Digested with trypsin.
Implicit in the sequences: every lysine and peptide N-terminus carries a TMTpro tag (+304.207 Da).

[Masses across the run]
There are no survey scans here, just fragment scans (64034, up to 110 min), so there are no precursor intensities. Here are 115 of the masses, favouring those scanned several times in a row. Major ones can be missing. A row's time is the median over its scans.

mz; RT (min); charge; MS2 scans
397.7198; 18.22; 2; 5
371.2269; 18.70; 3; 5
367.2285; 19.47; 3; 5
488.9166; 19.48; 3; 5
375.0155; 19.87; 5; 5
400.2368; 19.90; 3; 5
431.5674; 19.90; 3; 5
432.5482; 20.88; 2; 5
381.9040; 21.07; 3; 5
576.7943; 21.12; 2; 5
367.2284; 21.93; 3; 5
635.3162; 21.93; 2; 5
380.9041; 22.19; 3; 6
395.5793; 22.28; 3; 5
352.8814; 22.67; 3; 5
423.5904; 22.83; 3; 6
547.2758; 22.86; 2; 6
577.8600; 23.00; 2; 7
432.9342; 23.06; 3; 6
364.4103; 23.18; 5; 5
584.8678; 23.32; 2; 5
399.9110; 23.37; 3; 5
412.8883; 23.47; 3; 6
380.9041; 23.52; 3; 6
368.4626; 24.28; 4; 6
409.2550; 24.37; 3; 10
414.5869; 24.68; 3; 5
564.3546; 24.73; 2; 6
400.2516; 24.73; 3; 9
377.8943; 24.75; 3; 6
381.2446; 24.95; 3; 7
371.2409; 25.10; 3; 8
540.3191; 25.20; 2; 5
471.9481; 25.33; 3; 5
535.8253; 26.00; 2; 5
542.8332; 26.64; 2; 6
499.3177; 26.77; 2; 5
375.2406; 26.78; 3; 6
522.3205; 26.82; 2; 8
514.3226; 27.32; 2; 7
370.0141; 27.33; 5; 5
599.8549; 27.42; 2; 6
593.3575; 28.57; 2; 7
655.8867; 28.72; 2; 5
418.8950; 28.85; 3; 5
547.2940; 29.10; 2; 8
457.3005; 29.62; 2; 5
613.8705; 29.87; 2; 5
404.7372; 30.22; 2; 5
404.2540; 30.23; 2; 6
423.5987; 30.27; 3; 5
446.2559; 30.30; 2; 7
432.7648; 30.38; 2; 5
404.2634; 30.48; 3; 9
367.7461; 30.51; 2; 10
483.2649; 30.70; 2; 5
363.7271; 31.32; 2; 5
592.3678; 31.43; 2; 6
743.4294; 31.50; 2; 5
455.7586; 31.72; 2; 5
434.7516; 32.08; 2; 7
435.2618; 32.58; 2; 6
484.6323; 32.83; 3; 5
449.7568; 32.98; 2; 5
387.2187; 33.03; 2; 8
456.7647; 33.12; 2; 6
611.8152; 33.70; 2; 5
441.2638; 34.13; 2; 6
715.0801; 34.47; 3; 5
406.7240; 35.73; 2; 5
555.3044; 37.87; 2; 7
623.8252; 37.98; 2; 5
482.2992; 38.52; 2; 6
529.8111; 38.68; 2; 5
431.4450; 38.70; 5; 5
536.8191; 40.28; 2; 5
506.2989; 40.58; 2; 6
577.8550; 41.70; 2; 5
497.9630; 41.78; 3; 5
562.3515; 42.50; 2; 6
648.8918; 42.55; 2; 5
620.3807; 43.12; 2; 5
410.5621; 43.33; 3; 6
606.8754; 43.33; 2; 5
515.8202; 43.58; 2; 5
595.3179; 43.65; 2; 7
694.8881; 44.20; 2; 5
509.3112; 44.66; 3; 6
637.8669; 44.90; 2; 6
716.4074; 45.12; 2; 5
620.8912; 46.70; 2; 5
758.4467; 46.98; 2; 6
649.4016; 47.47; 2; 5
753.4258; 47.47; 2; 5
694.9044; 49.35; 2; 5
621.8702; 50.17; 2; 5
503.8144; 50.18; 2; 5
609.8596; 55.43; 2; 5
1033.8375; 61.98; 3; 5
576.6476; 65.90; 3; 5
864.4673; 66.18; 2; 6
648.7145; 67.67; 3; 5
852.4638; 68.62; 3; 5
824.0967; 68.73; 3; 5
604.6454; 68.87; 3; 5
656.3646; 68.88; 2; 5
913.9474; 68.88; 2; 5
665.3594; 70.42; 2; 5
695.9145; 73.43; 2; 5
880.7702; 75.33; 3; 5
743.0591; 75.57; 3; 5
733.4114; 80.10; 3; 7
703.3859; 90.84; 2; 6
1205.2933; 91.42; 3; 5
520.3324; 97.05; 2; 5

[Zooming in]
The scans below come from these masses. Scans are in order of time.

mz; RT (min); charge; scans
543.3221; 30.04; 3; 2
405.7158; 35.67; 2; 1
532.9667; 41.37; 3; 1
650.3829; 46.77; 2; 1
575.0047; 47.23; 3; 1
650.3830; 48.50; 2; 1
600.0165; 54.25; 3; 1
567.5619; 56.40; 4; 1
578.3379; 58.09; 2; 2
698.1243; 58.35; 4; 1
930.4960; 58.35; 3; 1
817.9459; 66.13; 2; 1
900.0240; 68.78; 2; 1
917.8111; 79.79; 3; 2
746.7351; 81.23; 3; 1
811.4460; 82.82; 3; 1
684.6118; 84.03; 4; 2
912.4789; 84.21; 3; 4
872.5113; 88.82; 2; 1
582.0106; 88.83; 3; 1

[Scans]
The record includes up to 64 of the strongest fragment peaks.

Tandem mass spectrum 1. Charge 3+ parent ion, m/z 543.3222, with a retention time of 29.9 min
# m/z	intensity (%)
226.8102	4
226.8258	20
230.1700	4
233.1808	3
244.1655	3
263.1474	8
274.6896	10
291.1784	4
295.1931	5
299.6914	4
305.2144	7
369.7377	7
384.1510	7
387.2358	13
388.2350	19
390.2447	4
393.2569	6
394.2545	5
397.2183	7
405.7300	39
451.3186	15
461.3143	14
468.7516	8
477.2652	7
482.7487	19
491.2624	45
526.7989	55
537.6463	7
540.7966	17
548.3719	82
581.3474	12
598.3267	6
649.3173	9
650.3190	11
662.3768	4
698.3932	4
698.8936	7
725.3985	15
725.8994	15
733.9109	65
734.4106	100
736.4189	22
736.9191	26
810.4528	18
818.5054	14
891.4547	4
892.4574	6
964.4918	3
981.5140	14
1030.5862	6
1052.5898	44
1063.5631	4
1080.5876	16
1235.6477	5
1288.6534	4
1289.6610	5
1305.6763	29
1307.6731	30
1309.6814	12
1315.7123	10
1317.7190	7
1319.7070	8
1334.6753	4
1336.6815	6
Best match: RHPDGNVPK (secure, 99%)
Assigned peaks: y1 at 451.3186, y2 at 548.3719, y2(2+) at 274.6896, y5 at 818.5054, y7 at 1030.5862, b1 at 461.3143, b2(2+) at 299.6914, b4 at 810.4528, b4(2+) at 405.7300, b6 at 981.5140, b6(2+) at 491.2624, b7 at 1080.5876, b7(2+) at 540.7966, b2-17 at 581.3474, b2-17(2+) at 291.1784, b4-17(2+) at 397.2183, b6-17 at 964.4918, b6-17(2+) at 482.7487, b7-17 at 1063.5631, a7 at 1052.5898, precursor-17(3+) at 537.6463, internal-PDGN at 384.1510, tag ion at 305.2144

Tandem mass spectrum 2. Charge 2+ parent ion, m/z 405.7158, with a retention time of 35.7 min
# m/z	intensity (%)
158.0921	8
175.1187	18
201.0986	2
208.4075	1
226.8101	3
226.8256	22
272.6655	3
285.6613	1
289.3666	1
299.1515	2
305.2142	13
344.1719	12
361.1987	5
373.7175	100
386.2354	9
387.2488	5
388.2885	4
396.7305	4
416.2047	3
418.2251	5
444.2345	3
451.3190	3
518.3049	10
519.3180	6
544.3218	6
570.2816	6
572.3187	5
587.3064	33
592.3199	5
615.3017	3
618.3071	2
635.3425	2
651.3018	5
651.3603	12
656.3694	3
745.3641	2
Best match: none found

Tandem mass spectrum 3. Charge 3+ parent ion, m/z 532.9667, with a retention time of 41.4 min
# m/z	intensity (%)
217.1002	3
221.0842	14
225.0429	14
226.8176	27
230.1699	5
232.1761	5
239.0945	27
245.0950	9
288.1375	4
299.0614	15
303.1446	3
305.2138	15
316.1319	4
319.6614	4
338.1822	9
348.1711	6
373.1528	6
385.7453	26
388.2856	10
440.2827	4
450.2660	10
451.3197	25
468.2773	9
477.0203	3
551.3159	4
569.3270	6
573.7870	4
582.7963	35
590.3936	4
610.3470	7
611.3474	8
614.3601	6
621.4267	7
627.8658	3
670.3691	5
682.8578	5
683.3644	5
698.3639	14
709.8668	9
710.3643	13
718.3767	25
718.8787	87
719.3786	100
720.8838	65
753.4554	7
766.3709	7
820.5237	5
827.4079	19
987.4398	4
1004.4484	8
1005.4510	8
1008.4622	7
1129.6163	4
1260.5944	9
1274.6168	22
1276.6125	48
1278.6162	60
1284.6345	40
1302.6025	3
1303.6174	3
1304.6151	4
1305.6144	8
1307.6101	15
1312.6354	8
Best match: YTEEYRK (probable, 90%)
Assigned peaks: y1 at 451.3197, y3(2+) at 385.7453, y4(2+) at 450.2660, y6 at 1129.6163, b1 at 468.2773, b2 at 569.3270, b3 at 698.3639, b4 at 827.4079, b6(2+) at 573.7870, y2-17 at 590.3936, y3-17 at 753.4554, b2-18 at 551.3159, a1 at 440.2827, a3 at 670.3691, tag ion at 305.2138

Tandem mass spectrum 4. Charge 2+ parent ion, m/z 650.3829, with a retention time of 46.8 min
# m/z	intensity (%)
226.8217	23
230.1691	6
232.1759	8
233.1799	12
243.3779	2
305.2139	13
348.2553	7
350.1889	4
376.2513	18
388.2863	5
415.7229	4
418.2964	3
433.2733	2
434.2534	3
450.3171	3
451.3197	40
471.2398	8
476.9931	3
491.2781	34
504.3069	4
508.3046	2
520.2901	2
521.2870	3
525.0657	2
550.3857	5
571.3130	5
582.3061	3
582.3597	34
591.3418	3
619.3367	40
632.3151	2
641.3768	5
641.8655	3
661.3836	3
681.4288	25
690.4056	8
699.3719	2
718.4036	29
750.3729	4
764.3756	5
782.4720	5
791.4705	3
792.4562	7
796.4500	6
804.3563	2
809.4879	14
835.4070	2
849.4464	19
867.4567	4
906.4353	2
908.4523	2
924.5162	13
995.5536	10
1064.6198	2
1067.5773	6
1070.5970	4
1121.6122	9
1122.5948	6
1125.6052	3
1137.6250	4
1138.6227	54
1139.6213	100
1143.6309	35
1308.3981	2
Best match: AGAN[+0.9840]MVK (secure, 99%)
Assigned peaks: y1 at 451.3197, y2 at 550.3857, y3 at 681.4288, y4 at 796.4500, y5(2+) at 434.2534, y6 at 924.5162, b1 at 376.2513, b2 at 433.2733, b3 at 504.3069, b4 at 619.3367, b5 at 750.3729, b6 at 849.4464, a1 at 348.2553, a4 at 591.3418, precursor-18(2+) at 641.3768, precursor-17(2+) at 641.8655, tag ion at 305.2139

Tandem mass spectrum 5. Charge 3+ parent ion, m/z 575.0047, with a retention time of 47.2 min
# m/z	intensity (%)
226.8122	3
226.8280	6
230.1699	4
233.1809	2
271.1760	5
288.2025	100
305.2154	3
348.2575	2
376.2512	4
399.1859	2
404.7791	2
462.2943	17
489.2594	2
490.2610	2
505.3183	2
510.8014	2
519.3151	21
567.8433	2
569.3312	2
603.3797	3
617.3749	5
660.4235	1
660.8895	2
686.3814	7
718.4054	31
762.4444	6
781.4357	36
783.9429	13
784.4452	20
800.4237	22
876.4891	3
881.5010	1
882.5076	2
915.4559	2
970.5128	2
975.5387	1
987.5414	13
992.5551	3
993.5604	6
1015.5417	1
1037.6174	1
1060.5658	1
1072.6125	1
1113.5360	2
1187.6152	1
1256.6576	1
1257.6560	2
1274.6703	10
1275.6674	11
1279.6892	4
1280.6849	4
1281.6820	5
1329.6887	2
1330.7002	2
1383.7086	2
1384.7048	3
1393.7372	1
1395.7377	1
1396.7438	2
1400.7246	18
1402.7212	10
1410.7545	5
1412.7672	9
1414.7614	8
Best match: AKDNPVSDIR (secure, 99%)
Assigned peaks: y2 at 288.2025, y4 at 490.2610, y6 at 686.3814, y7 at 800.4237, y8 at 915.4559, b1 at 376.2512, b2(2+) at 404.7791, b3(2+) at 462.2943, b4 at 1037.6174, b4(2+) at 519.3151, b5(2+) at 567.8433, b6(2+) at 617.3749, b7(2+) at 660.8895, b8(2+) at 718.4054, y2-17 at 271.1760, b4-17(2+) at 510.8014, a1 at 348.2575, precursor-17(3+) at 569.3312, internal-PVSD at 399.1859, tag ion at 305.2154

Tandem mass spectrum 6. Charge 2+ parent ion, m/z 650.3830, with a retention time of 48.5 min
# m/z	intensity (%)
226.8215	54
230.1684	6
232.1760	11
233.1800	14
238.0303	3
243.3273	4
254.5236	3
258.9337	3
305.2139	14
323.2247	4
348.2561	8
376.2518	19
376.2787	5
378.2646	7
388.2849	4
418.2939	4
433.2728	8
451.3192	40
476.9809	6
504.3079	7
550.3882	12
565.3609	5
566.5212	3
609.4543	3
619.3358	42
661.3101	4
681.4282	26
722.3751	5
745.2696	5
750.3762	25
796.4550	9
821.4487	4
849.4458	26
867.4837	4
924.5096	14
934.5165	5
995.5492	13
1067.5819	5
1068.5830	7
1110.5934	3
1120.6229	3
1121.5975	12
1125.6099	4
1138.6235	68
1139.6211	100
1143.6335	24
Same precursor as scan 4, but 2 min later. Shared peaks include that scan's b4, b5, b6, y1, y2, y3, y4 and y6.
Best match: AGAN[+0.9840]MVK (secure, 99%)
Assigned peaks: y1 at 451.3192, y2 at 550.3882, y3 at 681.4282, y4 at 796.4550, y5 at 867.4837, y6 at 924.5096, b1 at 376.2518, b2 at 433.2728, b3 at 504.3079, b4 at 619.3358, b5 at 750.3762, b6 at 849.4458, a1 at 348.2561, a6 at 821.4487, tag ion at 305.2139

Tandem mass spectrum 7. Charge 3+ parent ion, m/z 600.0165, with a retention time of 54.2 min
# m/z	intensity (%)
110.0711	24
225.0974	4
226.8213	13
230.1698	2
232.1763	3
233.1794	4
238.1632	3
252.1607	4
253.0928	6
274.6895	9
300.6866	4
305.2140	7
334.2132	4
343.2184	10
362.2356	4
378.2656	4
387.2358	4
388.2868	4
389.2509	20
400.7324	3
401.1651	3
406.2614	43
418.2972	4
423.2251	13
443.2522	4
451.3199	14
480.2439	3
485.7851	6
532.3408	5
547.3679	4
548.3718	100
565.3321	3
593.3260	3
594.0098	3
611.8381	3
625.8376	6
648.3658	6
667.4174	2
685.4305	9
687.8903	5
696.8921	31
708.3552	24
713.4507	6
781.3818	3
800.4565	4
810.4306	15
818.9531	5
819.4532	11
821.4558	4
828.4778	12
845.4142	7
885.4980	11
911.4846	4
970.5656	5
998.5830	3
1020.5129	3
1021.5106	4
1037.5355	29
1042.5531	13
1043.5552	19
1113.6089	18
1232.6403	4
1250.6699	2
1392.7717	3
Best match: TPPIDGIDHPK (secure, 99%)
Assigned peaks: y1 at 451.3199, y2 at 548.3718, y2(2+) at 274.6895, y3 at 685.4305, y3(2+) at 343.2184, y4 at 800.4565, y4(2+) at 400.7324, y6 at 970.5656, y6(2+) at 485.7851, y9(2+) at 648.3658, y10 at 1392.7717, y10(2+) at 696.8921, b1 at 406.2614, b4 at 713.4507, b5 at 828.4778, b6 at 885.4980, b7 at 998.5830, b8 at 1113.6089, b9 at 1250.6699, b9(2+) at 625.8376, y3-18 at 667.4174, y10-18(2+) at 687.8903, a1 at 378.2656, precursor-18(3+) at 594.0098, internal-DH-28 at 225.0974, internal-DH at 253.0928, internal-DGID at 401.1651, internal-PPID at 423.2251, internal-PPIDG at 480.2439, internal-PPIDGI at 593.3260, immonium H at 110.0711, tag ion at 305.2140

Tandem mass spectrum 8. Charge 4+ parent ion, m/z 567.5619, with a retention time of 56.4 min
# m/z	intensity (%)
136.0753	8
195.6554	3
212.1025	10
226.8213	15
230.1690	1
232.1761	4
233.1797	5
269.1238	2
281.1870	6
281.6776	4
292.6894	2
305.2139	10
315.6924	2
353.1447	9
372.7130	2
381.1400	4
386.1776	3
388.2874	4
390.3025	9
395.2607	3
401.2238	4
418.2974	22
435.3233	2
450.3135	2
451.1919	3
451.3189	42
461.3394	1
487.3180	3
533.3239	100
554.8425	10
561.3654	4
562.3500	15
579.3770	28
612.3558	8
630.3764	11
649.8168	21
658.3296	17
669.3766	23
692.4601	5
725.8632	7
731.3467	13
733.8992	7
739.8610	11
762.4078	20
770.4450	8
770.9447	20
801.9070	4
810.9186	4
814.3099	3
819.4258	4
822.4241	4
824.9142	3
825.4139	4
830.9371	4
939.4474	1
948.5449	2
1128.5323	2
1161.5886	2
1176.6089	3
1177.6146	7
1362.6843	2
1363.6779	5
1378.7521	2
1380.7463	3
Best match: IDPNGENDRYPLQK (secure, 99%)
Assigned peaks: y1 at 451.3189, y2 at 579.3770, y3 at 692.4601, y4(2+) at 395.2607, y6(2+) at 554.8425, y7(2+) at 612.3558, y8(2+) at 669.3766, y9(2+) at 733.8992, y10(2+) at 762.4078, y11(2+) at 819.4258, b1 at 418.2974, b2 at 533.3239, b3 at 630.3764, b9(2+) at 658.3296, b10(2+) at 739.8610, y2-18 at 561.3654, y2-17 at 562.3500, y2-17(2+) at 281.6776, y11-17(2+) at 810.9186, b9-17(2+) at 649.8168, b10-17(2+) at 731.3467, a1 at 390.3025, internal-PN at 212.1025, internal-PNG at 269.1238, internal-NDR at 386.1776, immonium Y at 136.0753, tag ion at 305.2139

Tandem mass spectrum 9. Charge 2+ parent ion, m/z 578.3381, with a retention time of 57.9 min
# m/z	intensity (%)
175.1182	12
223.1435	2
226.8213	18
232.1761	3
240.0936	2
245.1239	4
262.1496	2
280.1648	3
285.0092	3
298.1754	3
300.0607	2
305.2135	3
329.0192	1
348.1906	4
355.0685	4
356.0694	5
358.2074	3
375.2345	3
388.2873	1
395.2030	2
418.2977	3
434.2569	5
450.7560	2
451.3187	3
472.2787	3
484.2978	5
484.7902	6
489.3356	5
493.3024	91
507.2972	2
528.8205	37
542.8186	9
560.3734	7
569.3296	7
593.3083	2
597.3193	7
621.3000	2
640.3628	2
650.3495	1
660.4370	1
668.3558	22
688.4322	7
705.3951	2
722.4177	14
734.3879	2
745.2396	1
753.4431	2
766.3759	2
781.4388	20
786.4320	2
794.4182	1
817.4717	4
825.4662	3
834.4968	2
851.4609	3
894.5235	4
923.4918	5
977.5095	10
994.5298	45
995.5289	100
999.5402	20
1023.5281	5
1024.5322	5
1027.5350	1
Best match: EYALLSR (secure, 99%)
Assigned peaks: y1 at 175.1182, y2 at 262.1496, y3 at 375.2345, y6 at 722.4177, b1 at 434.2569, b2 at 597.3193, b3 at 668.3558, b4 at 781.4388, b5 at 894.5235, y2-17 at 245.1239, y3-17 at 358.2074, y6-17 at 705.3951, b3-18 at 650.3495, a3 at 640.3628, a4 at 753.4431, precursor-18(2+) at 569.3296, tag ion at 305.2135

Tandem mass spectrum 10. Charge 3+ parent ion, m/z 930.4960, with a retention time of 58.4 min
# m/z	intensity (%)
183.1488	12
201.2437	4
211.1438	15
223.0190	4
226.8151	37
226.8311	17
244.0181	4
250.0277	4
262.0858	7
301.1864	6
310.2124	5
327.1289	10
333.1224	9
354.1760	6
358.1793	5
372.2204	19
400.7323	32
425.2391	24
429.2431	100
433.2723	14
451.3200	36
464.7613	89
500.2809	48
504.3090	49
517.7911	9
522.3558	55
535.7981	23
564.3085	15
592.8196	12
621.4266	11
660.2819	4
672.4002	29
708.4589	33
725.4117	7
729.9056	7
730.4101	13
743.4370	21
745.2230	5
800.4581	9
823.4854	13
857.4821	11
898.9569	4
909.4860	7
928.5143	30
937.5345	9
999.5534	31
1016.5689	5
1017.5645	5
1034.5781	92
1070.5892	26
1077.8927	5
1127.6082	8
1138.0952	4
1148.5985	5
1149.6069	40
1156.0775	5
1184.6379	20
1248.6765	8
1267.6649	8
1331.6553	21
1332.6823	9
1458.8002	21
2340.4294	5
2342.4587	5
Best match: GAAPAAGGAAAGGM[+15.9949]PLVDPNDSVAK (secure, 99%)
Assigned peaks: y1 at 451.3200, y2 at 522.3558, y3 at 621.4266, y4 at 708.4589, y5 at 823.4854, y6 at 937.5345, y7 at 1034.5781, y7(2+) at 517.7911, y8 at 1149.6069, y9 at 1248.6765, y11 at 1458.8002, y11(2+) at 729.9056, b2 at 433.2723, b3 at 504.3090, b5 at 672.4002, b6 at 743.4370, b7 at 800.4581, b8 at 857.4821, b9 at 928.5143, b10 at 999.5534, b11 at 1070.5892, b12 at 1127.6082, b13 at 1184.6379, b14 at 1331.6553, y7-18 at 1016.5689, y7-17 at 1017.5645, b14-64 at 1267.6649, internal-PL-28 at 183.1488, internal-PL at 211.1438, internal-GGM[+15.9949] at 262.0858, internal-PLV at 310.2124, internal-DPN at 327.1289, internal-AGGM[+15.9949] at 333.1224, internal-PAAGG at 354.1760, internal-M[+15.9949]PL at 358.1793, internal-PLVD at 425.2391

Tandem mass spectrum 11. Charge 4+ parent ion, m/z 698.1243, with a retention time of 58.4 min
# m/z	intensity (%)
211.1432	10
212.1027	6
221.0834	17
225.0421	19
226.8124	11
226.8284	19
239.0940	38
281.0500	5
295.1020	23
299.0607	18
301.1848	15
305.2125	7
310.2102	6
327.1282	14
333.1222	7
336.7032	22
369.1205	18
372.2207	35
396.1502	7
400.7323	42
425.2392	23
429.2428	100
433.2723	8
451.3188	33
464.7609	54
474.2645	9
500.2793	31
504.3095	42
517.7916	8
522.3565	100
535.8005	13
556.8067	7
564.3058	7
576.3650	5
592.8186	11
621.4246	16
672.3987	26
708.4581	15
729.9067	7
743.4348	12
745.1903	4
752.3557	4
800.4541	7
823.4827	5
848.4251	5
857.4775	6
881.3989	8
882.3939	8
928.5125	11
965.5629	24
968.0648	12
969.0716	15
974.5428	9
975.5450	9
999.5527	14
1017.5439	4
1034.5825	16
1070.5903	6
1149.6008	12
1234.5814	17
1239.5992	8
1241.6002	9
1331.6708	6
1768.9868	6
Same neutral mass as scan 10, in a different charge state and at about the same time. Recurring here: that scan's y2, y3, y4, y5, y7, y7(2+), y8 and y11(2+).
Best match: GAAPAAGGAAAGGM[+15.9949]PLVDPNDSVAK (secure, 99%)
Assigned peaks: y1 at 451.3188, y2 at 522.3565, y3 at 621.4246, y4 at 708.4581, y5 at 823.4827, y7 at 1034.5825, y7(2+) at 517.7916, y8 at 1149.6008, y11(2+) at 729.9067, b2 at 433.2723, b3 at 504.3095, b5 at 672.3987, b6 at 743.4348, b7 at 800.4541, b8 at 857.4775, b9 at 928.5125, b10 at 999.5527, b11 at 1070.5903, b14 at 1331.6708, y7-17 at 1017.5439, internal-PLV at 310.2102, internal-DPN at 327.1282, internal-AGGM[+15.9949] at 333.1222, internal-PLVD at 425.2392, tag ion at 305.2125

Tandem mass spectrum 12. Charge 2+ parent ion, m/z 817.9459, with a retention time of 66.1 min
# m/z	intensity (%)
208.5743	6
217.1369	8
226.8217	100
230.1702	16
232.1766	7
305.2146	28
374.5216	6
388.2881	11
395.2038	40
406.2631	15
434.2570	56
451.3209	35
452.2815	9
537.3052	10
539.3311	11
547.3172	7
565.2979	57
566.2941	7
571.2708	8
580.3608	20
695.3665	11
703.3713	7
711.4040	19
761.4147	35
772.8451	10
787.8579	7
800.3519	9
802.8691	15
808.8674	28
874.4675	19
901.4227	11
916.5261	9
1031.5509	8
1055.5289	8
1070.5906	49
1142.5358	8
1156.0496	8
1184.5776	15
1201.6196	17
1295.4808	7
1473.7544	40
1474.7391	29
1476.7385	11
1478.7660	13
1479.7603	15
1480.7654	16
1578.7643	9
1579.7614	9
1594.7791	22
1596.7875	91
Best match: EMPVYMEK (secure, 98%)
Assigned peaks: y1 at 451.3209, y2 at 580.3608, y3 at 711.4040, y4 at 874.4675, y6 at 1070.5906, y7 at 1201.6196, b1 at 434.2570, b2 at 565.2979, b4 at 761.4147, b6 at 1055.5289, b7 at 1184.5776, a1 at 406.2631, a2 at 537.3052, tag ion at 305.2146

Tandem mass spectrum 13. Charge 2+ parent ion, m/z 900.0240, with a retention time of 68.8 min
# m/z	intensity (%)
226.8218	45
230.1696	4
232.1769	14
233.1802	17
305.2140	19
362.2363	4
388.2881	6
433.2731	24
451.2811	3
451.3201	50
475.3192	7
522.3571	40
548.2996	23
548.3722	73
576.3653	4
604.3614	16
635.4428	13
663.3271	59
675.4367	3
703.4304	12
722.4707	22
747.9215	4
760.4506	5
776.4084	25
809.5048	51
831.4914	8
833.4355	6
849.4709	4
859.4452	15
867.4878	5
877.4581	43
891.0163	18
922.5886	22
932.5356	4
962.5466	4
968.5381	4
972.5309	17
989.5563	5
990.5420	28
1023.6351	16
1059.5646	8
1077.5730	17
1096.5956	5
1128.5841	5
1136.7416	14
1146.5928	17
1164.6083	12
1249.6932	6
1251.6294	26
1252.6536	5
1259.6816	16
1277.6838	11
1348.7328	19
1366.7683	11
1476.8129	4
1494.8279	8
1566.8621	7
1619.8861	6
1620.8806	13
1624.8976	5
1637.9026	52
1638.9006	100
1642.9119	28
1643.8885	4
Best match: QDDLTISSLAK (secure, 99%)
Assigned peaks: y1 at 451.3201, y2 at 522.3571, y3 at 635.4428, y4 at 722.4707, y5 at 809.5048, y6 at 922.5886, y7 at 1023.6351, y10 at 1366.7683, b1 at 433.2731, b2 at 548.2996, b3 at 663.3271, b4 at 776.4084, b5 at 877.4581, b6 at 990.5420, b7 at 1077.5730, b8 at 1164.6083, b9 at 1277.6838, b10 at 1348.7328, b5-18 at 859.4452, b6-18 at 972.5309, b7-18 at 1059.5646, b8-18 at 1146.5928, b9-18 at 1259.6816, a6 at 962.5466, a9 at 1249.6932, precursor-18(2+) at 891.0163, tag ion at 305.2140

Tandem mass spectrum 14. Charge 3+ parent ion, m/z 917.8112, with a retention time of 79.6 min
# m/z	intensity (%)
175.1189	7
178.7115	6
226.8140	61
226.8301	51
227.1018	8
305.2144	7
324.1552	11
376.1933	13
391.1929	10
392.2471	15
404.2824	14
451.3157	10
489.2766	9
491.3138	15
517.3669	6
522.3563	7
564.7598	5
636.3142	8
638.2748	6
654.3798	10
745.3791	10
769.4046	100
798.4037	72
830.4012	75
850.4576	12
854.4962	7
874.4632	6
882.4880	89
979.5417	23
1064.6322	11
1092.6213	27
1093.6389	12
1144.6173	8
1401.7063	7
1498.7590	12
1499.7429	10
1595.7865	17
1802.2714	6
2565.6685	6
Best match: SVYDLPIPPEEGQTATLM[+15.9949]ISNR (secure, 99%)
Assigned peaks: y1 at 175.1189, y3 at 376.1933, y4 at 489.2766, y5 at 636.3142, y15(2+) at 830.4012, b1 at 392.2471, b2 at 491.3138, b3 at 654.3798, b4 at 769.4046, b5 at 882.4880, b6 at 979.5417, b7 at 1092.6213, y15-64(2+) at 798.4037, a5 at 854.4962, a7 at 1064.6322, internal-PE at 227.1018, internal-PPE at 324.1552, internal-PPEEGQ at 638.2748, tag ion at 305.2144

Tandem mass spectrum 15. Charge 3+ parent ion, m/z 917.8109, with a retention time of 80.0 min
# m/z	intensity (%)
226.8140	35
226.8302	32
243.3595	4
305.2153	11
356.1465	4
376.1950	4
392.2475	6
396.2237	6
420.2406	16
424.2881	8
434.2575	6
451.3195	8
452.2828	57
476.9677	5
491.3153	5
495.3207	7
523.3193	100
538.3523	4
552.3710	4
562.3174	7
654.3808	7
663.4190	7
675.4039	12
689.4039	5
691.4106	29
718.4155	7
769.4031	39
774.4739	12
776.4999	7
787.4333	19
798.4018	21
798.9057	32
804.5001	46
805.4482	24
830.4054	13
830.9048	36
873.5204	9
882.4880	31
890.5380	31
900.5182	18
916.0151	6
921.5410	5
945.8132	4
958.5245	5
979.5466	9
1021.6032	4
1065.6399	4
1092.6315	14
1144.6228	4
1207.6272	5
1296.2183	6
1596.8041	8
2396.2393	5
The same precursor as scan 14 and at about the same time. Recurring here: scan 14's b2, b3, b4, b5, b6, b7, y3 and y15(2+).
Best match: SVYDLPIPPEEGQTATLM[+15.9949]ISNR (probable, 90%)
Assigned peaks: y3 at 376.1950, y11 at 1207.6272, y15(2+) at 830.4054, b1 at 392.2475, b2 at 491.3153, b3 at 654.3808, b4 at 769.4031, b5 at 882.4880, b6 at 979.5466, b7 at 1092.6315, y15-64(2+) at 798.4018, tag ion at 305.2153, y15-64(2+)+i at 798.9057

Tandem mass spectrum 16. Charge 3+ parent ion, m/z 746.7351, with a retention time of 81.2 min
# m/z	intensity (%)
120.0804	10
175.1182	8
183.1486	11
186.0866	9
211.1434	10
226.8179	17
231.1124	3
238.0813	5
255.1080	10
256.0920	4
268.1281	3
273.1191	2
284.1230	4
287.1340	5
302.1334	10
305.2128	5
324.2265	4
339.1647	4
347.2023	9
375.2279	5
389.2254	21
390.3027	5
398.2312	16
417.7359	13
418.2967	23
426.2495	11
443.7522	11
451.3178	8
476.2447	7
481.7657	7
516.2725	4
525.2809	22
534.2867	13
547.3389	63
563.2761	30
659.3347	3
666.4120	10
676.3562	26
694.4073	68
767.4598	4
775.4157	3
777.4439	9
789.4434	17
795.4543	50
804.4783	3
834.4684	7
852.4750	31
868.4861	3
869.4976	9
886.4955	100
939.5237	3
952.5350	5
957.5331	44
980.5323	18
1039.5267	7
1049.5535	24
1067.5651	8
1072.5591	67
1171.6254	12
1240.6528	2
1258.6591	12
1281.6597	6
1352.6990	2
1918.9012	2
Best match: LEFTGQSVDAPLLSETAR (secure, 99%)
Assigned peaks: y1 at 175.1182, y3 at 347.2023, y4 at 476.2447, y5 at 563.2761, y6 at 676.3562, y7 at 789.4434, y8 at 886.4955, y8(2+) at 443.7522, y9 at 957.5331, y10 at 1072.5591, y11 at 1171.6254, y12 at 1258.6591, b1 at 418.2967, b2 at 547.3389, b3 at 694.4073, b4 at 795.4543, b5 at 852.4750, b6 at 980.5323, b7 at 1067.5651, b9 at 1281.6597, b10 at 1352.6990, y6-17 at 659.3347, y8-18 at 868.4861, y9-18 at 939.5237, y12-18 at 1240.6528, b4-18 at 777.4439, b5-18 at 834.4684, b7-18 at 1049.5535, a1 at 390.3027, a3 at 666.4120, a4 at 767.4598, a6 at 952.5350, internal-PL-28 at 183.1486, internal-GQ at 186.0866, internal-PL at 211.1434, internal-GQS-18 at 255.1080, internal-GQS at 273.1191, internal-DAP at 284.1230, internal-TGQ at 287.1340, internal-SVD at 302.1334, internal-PLL at 324.2265, immonium F at 120.0804, tag ion at 305.2128

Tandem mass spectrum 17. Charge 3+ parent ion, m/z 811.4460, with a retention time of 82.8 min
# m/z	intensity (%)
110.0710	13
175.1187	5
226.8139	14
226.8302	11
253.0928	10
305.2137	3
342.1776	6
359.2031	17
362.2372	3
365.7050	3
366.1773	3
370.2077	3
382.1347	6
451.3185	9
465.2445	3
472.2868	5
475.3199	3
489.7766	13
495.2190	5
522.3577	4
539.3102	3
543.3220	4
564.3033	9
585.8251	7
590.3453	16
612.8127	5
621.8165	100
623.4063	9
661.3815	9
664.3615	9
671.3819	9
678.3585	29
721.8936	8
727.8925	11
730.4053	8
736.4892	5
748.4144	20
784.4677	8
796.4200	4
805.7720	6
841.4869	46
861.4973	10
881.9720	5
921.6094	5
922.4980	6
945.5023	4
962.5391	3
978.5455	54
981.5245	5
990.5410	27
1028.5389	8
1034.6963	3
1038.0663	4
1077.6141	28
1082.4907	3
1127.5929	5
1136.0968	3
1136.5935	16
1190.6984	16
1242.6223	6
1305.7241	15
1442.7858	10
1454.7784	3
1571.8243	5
Best match: GLDASIEHDIVHGLQALPSR (secure, 99%)
Assigned peaks: y1 at 175.1187, y3 at 359.2031, y4 at 472.2868, y5 at 543.3220, y6 at 671.3819, y7 at 784.4677, y8 at 841.4869, y9 at 978.5455, y9(2+) at 489.7766, y10 at 1077.6141, y10(2+) at 539.3102, y11 at 1190.6984, y12 at 1305.7241, y13 at 1442.7858, y13(2+) at 721.8936, y14 at 1571.8243, b1 at 362.2372, b2 at 475.3199, b3 at 590.3453, b4 at 661.3815, b5 at 748.4144, b6 at 861.4973, b7 at 990.5410, b8 at 1127.5929, b8(2+) at 564.3033, b9 at 1242.6223, b9(2+) at 621.8165, b10(2+) at 678.3585, b11 at 1454.7784, b11(2+) at 727.8925, b12(2+) at 796.4200, b15(2+) at 945.5023, y3-17 at 342.1776, b5-18 at 730.4053, b9-18(2+) at 612.8127, a7 at 962.5391, precursor-17(3+) at 805.7720, internal-HD at 253.0928, internal-HDI at 366.1773, internal-GLQA at 370.2077, internal-EHD at 382.1347, internal-HDIV at 465.2445, internal-IEHD at 495.2190, immonium H at 110.0710, tag ion at 305.2137

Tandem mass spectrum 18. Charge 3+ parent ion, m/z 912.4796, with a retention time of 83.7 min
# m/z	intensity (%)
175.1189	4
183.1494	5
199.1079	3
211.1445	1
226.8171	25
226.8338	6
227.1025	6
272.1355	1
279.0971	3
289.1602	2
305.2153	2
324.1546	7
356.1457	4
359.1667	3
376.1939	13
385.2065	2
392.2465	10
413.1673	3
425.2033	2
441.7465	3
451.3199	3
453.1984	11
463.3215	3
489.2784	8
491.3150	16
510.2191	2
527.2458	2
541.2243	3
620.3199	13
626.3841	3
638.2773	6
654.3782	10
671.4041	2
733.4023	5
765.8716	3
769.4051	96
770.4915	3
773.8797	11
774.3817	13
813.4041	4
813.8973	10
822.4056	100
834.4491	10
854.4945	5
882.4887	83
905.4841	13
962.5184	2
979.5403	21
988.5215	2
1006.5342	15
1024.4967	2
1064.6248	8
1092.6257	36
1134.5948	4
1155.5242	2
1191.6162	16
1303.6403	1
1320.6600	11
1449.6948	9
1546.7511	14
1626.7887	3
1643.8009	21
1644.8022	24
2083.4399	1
Relative to scan 15, the neutral mass is about 15.99 Da lighter. The peaks in common include that scan's b1, b2, b3, b4, b5, b6, b7 and y3. Shifted by that mass, divided by the ion's charge: that scan's y11 to 1191.6162, y15(2+) to 822.4056.
Best match: SVYDLPIPPEEGQTATLMISNR (secure, 99%)
Assigned peaks: y1 at 175.1189, y2 at 289.1602, y3 at 376.1939, y4 at 489.2784, y5 at 620.3199, y6 at 733.4023, y7 at 834.4491, y8 at 905.4841, y9 at 1006.5342, y10 at 1134.5948, y11 at 1191.6162, y12 at 1320.6600, y13 at 1449.6948, y14 at 1546.7511, y14(2+) at 773.8797, y15 at 1643.8009, y15(2+) at 822.4056, b1 at 392.2465, b2 at 491.3150, b3 at 654.3782, b4 at 769.4051, b5 at 882.4887, b6 at 979.5403, b7 at 1092.6257, y2-17 at 272.1355, y3-17 at 359.1667, y9-18 at 988.5215, y12-17 at 1303.6403, y15-17 at 1626.7887, y15-18(2+) at 813.4041, y15-17(2+) at 813.8973, a2 at 463.3215, a3 at 626.3841, a5 at 854.4945, a7 at 1064.6248, internal-LP-28 at 183.1494, internal-PE-28 at 199.1079, internal-LP at 211.1445, internal-PE at 227.1025, internal-YD at 279.0971, internal-PPE at 324.1546, internal-PEE at 356.1457, internal-PEEG at 413.1673, internal-PPEE at 453.1984, internal-PPEEG at 510.2191, internal-PEEGQ at 541.2243, internal-PPEEGQ at 638.2773, tag ion at 305.2153, y14(2+)+i at 774.3817, y15+i at 1644.8022

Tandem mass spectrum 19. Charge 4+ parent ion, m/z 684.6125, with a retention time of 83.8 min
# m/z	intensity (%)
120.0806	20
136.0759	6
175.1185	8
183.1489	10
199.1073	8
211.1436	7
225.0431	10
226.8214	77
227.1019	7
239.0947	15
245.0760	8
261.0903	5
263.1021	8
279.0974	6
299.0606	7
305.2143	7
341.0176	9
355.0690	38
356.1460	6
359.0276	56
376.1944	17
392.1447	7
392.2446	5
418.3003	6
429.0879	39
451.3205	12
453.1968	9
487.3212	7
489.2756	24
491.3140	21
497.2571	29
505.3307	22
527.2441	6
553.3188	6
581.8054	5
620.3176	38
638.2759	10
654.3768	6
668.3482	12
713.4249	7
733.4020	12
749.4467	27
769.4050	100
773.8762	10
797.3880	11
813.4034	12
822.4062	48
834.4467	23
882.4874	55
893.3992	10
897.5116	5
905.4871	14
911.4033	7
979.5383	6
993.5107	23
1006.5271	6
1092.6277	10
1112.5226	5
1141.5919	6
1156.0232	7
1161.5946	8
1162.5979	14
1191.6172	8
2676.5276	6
The same neutral mass as scan 18, in a different charge state and at about the same time. Shared peaks include scan 18's y5, y6, y7, y8, y9, y11, y14(2+) and y15(2+).
Best match: SVYDLPIPPEEGQTATLMISNR (secure, 99%)
Assigned peaks: y1 at 175.1185, y3 at 376.1944, y4 at 489.2756, y5 at 620.3176, y6 at 733.4020, y7 at 834.4467, y8 at 905.4871, y9 at 1006.5271, y11 at 1191.6172, y14(2+) at 773.8762, y15(2+) at 822.4062, b1 at 392.2446, b2 at 491.3140, b3 at 654.3768, b4 at 769.4050, b5 at 882.4874, b6 at 979.5383, b7 at 1092.6277, y15-18(2+) at 813.4034, internal-LP-28 at 183.1489, internal-PE-28 at 199.1073, internal-LP at 211.1436, internal-PE at 227.1019, internal-YD at 279.0974, internal-PEE at 356.1460, internal-PPEE at 453.1968, internal-PPEEGQ at 638.2759, immonium Y at 136.0759, tag ion at 305.2143

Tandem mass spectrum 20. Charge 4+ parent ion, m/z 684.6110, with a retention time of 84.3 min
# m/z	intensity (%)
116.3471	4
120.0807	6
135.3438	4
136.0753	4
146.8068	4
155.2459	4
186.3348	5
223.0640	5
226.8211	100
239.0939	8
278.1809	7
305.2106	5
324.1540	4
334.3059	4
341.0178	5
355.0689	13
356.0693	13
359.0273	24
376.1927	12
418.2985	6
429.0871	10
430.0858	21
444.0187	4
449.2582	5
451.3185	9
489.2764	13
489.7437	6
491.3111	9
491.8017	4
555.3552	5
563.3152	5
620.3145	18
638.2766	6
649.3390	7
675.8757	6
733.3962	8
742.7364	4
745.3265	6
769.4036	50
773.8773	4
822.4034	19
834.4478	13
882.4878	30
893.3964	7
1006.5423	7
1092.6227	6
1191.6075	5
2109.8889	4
Same neutral mass as scan 18, at another charge. Recurring here: that scan's y3, y4, y5, y6, y7, y11, y14(2+) and y15(2+).
Best match: SVYDLPIPPEEGQTATLMISNR (secure, 99%)
Assigned peaks: y3 at 376.1927, y4 at 489.2764, y5 at 620.3145, y6 at 733.3962, y7 at 834.4478, y11 at 1191.6075, y14(2+) at 773.8773, y15(2+) at 822.4034, b2 at 491.3111, b4 at 769.4036, b5 at 882.4878, b7 at 1092.6227, internal-PPE at 324.1540, internal-PPEEGQ at 638.2766, immonium Y at 136.0753

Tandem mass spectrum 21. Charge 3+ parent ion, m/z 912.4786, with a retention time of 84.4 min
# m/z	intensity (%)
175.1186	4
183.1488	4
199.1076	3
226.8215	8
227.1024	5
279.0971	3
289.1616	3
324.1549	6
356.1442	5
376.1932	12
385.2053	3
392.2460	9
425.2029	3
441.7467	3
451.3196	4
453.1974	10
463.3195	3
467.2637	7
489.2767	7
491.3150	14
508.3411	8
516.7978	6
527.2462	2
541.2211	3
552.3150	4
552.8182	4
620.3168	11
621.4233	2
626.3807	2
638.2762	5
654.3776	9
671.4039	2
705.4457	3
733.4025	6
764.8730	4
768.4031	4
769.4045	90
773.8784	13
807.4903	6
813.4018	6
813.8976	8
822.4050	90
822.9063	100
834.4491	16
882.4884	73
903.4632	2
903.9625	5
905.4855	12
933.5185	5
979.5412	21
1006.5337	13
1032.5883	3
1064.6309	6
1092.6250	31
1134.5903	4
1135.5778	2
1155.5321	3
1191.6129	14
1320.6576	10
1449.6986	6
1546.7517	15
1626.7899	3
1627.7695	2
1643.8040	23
Same neutral mass as scan 20, at another charge and at about the same time. Recurring here: that scan's y3, y4, y5, y6, y7, y11, y14(2+) and y15(2+).
Best match: SVYDLPIPPEEGQTATLMISNR (secure, 99%)
Assigned peaks: y1 at 175.1186, y2 at 289.1616, y3 at 376.1932, y4 at 489.2767, y5 at 620.3168, y6 at 733.4025, y7 at 834.4491, y8 at 905.4855, y9 at 1006.5337, y10 at 1134.5903, y11 at 1191.6129, y12 at 1320.6576, y13 at 1449.6986, y14 at 1546.7517, y14(2+) at 773.8784, y15 at 1643.8040, y15(2+) at 822.4050, b1 at 392.2460, b2 at 491.3150, b3 at 654.3776, b4 at 769.4045, b5 at 882.4884, b6 at 979.5412, b7 at 1092.6250, y14-18(2+) at 764.8730, y15-17 at 1626.7899, y15-18(2+) at 813.4018, y15-17(2+) at 813.8976, a2 at 463.3195, a3 at 626.3807, a7 at 1064.6309, internal-PE-28 at 199.1076, internal-PE at 227.1024, internal-YD at 279.0971, internal-PPE at 324.1549, internal-PEE at 356.1442, internal-PPEE at 453.1974, internal-PEEGQ at 541.2211, internal-PPEEGQ at 638.2762, y15(2+)+i at 822.9063

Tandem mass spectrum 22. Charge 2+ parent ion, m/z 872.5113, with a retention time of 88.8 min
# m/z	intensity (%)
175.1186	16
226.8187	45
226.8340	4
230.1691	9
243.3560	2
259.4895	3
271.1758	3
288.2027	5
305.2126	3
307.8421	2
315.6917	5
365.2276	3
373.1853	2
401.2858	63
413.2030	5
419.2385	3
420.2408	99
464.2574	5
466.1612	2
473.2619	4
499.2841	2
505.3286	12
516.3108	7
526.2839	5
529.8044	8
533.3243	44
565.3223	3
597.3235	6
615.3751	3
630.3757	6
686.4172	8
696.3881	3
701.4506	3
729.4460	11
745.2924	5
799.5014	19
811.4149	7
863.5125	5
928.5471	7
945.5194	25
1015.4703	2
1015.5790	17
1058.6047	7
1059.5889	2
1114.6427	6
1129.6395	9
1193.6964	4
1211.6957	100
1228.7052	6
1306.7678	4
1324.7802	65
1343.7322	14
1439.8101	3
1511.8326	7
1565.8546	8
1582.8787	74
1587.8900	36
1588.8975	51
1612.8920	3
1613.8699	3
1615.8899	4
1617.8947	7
Best match: DIPVSEIAVDLIR (secure, 99%)
Assigned peaks: y1 at 175.1186, y2 at 288.2027, y3 at 401.2858, y4 at 516.3108, y5 at 615.3751, y6 at 686.4172, y7 at 799.5014, y8 at 928.5471, y9 at 1015.5790, y10 at 1114.6427, y11 at 1211.6957, y12 at 1324.7802, b1 at 420.2408, b2 at 533.3243, b3 at 630.3757, b4 at 729.4460, b6 at 945.5194, b7 at 1058.6047, b8 at 1129.6395, b9 at 1228.7052, b10 at 1343.7322, y2-17 at 271.1758, y4-17 at 499.2841, y11-18 at 1193.6964, y12-18 at 1306.7678, a2 at 505.3286, a4 at 701.4506, precursor-18(2+) at 863.5125, internal-PVSE at 413.2030, internal-PVSEI at 526.2839, internal-PVSEIA at 597.3235, tag ion at 305.2126

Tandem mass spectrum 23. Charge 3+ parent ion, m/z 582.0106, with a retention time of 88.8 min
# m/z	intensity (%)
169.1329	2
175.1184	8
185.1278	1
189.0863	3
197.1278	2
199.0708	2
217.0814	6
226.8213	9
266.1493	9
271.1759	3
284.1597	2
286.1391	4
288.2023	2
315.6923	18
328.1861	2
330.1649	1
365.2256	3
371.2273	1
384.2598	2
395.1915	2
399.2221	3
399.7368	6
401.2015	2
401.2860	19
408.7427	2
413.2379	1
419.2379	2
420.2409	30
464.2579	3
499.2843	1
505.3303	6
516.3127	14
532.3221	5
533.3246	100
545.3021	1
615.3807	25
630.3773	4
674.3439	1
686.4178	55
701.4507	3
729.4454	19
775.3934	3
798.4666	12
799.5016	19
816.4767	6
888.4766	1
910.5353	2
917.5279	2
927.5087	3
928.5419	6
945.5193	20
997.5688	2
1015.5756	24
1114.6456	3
Same neutral mass as scan 22, at another charge and at about the same time. Shared peaks include that scan's y3, y4, y5, y6, y7, y8, y9 and y10.
Best match: DIPVSEIAVDLIR (secure, 99%)
Assigned peaks: y1 at 175.1184, y2 at 288.2023, y3 at 401.2860, y4 at 516.3127, y5 at 615.3807, y6 at 686.4178, y7 at 799.5016, y8 at 928.5419, y9 at 1015.5756, y10 at 1114.6456, b1 at 420.2409, b2 at 533.3246, b3 at 630.3773, b4 at 729.4454, b5 at 816.4767, b6 at 945.5193, y2-17 at 271.1759, y3-17 at 384.2598, y4-17 at 499.2843, y8-18 at 910.5353, y9-18 at 997.5688, b5-18 at 798.4666, b6-18 at 927.5087, a2 at 505.3303, a4 at 701.4507, a6 at 917.5279, internal-PV-28 at 169.1329, internal-IA at 185.1278, internal-SE-28 at 189.0863, internal-PV at 197.1278, internal-SE-18 at 199.0708, internal-SE at 217.0814, internal-PVS-18 at 266.1493, internal-PVS at 284.1597, internal-AVD at 286.1391, internal-VDL at 328.1861, internal-SEI at 330.1649, internal-IAVD at 399.2221, internal-SEIA at 401.2015, internal-EIAV at 413.2379

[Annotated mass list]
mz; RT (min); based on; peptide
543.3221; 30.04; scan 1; RHPDGNVPK
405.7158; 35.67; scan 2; not assigned
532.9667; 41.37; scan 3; YTEEYRK
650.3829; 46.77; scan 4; AGAN[+0.9840]MVK
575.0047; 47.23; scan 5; AKDNPVSDIR
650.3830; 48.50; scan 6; AGAN[+0.9840]MVK
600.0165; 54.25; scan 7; TPPIDGIDHPK
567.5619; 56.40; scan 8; IDPNGENDRYPLQK
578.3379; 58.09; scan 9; EYALLSR
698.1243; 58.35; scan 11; GAAPAAGGAAAGGM[+15.9949]PLVDPNDSVAK
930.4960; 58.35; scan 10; GAAPAAGGAAAGGM[+15.9949]PLVDPNDSVAK
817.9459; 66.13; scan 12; EMPVYMEK
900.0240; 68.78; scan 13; QDDLTISSLAK
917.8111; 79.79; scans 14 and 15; SVYDLPIPPEEGQTATLM[+15.9949]ISNR
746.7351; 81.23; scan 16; LEFTGQSVDAPLLSETAR
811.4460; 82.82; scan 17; GLDASIEHDIVHGLQALPSR
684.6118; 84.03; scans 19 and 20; SVYDLPIPPEEGQTATLMISNR
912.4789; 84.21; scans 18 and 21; SVYDLPIPPEEGQTATLMISNR
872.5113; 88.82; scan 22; DIPVSEIAVDLIR
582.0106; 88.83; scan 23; DIPVSEIAVDLIR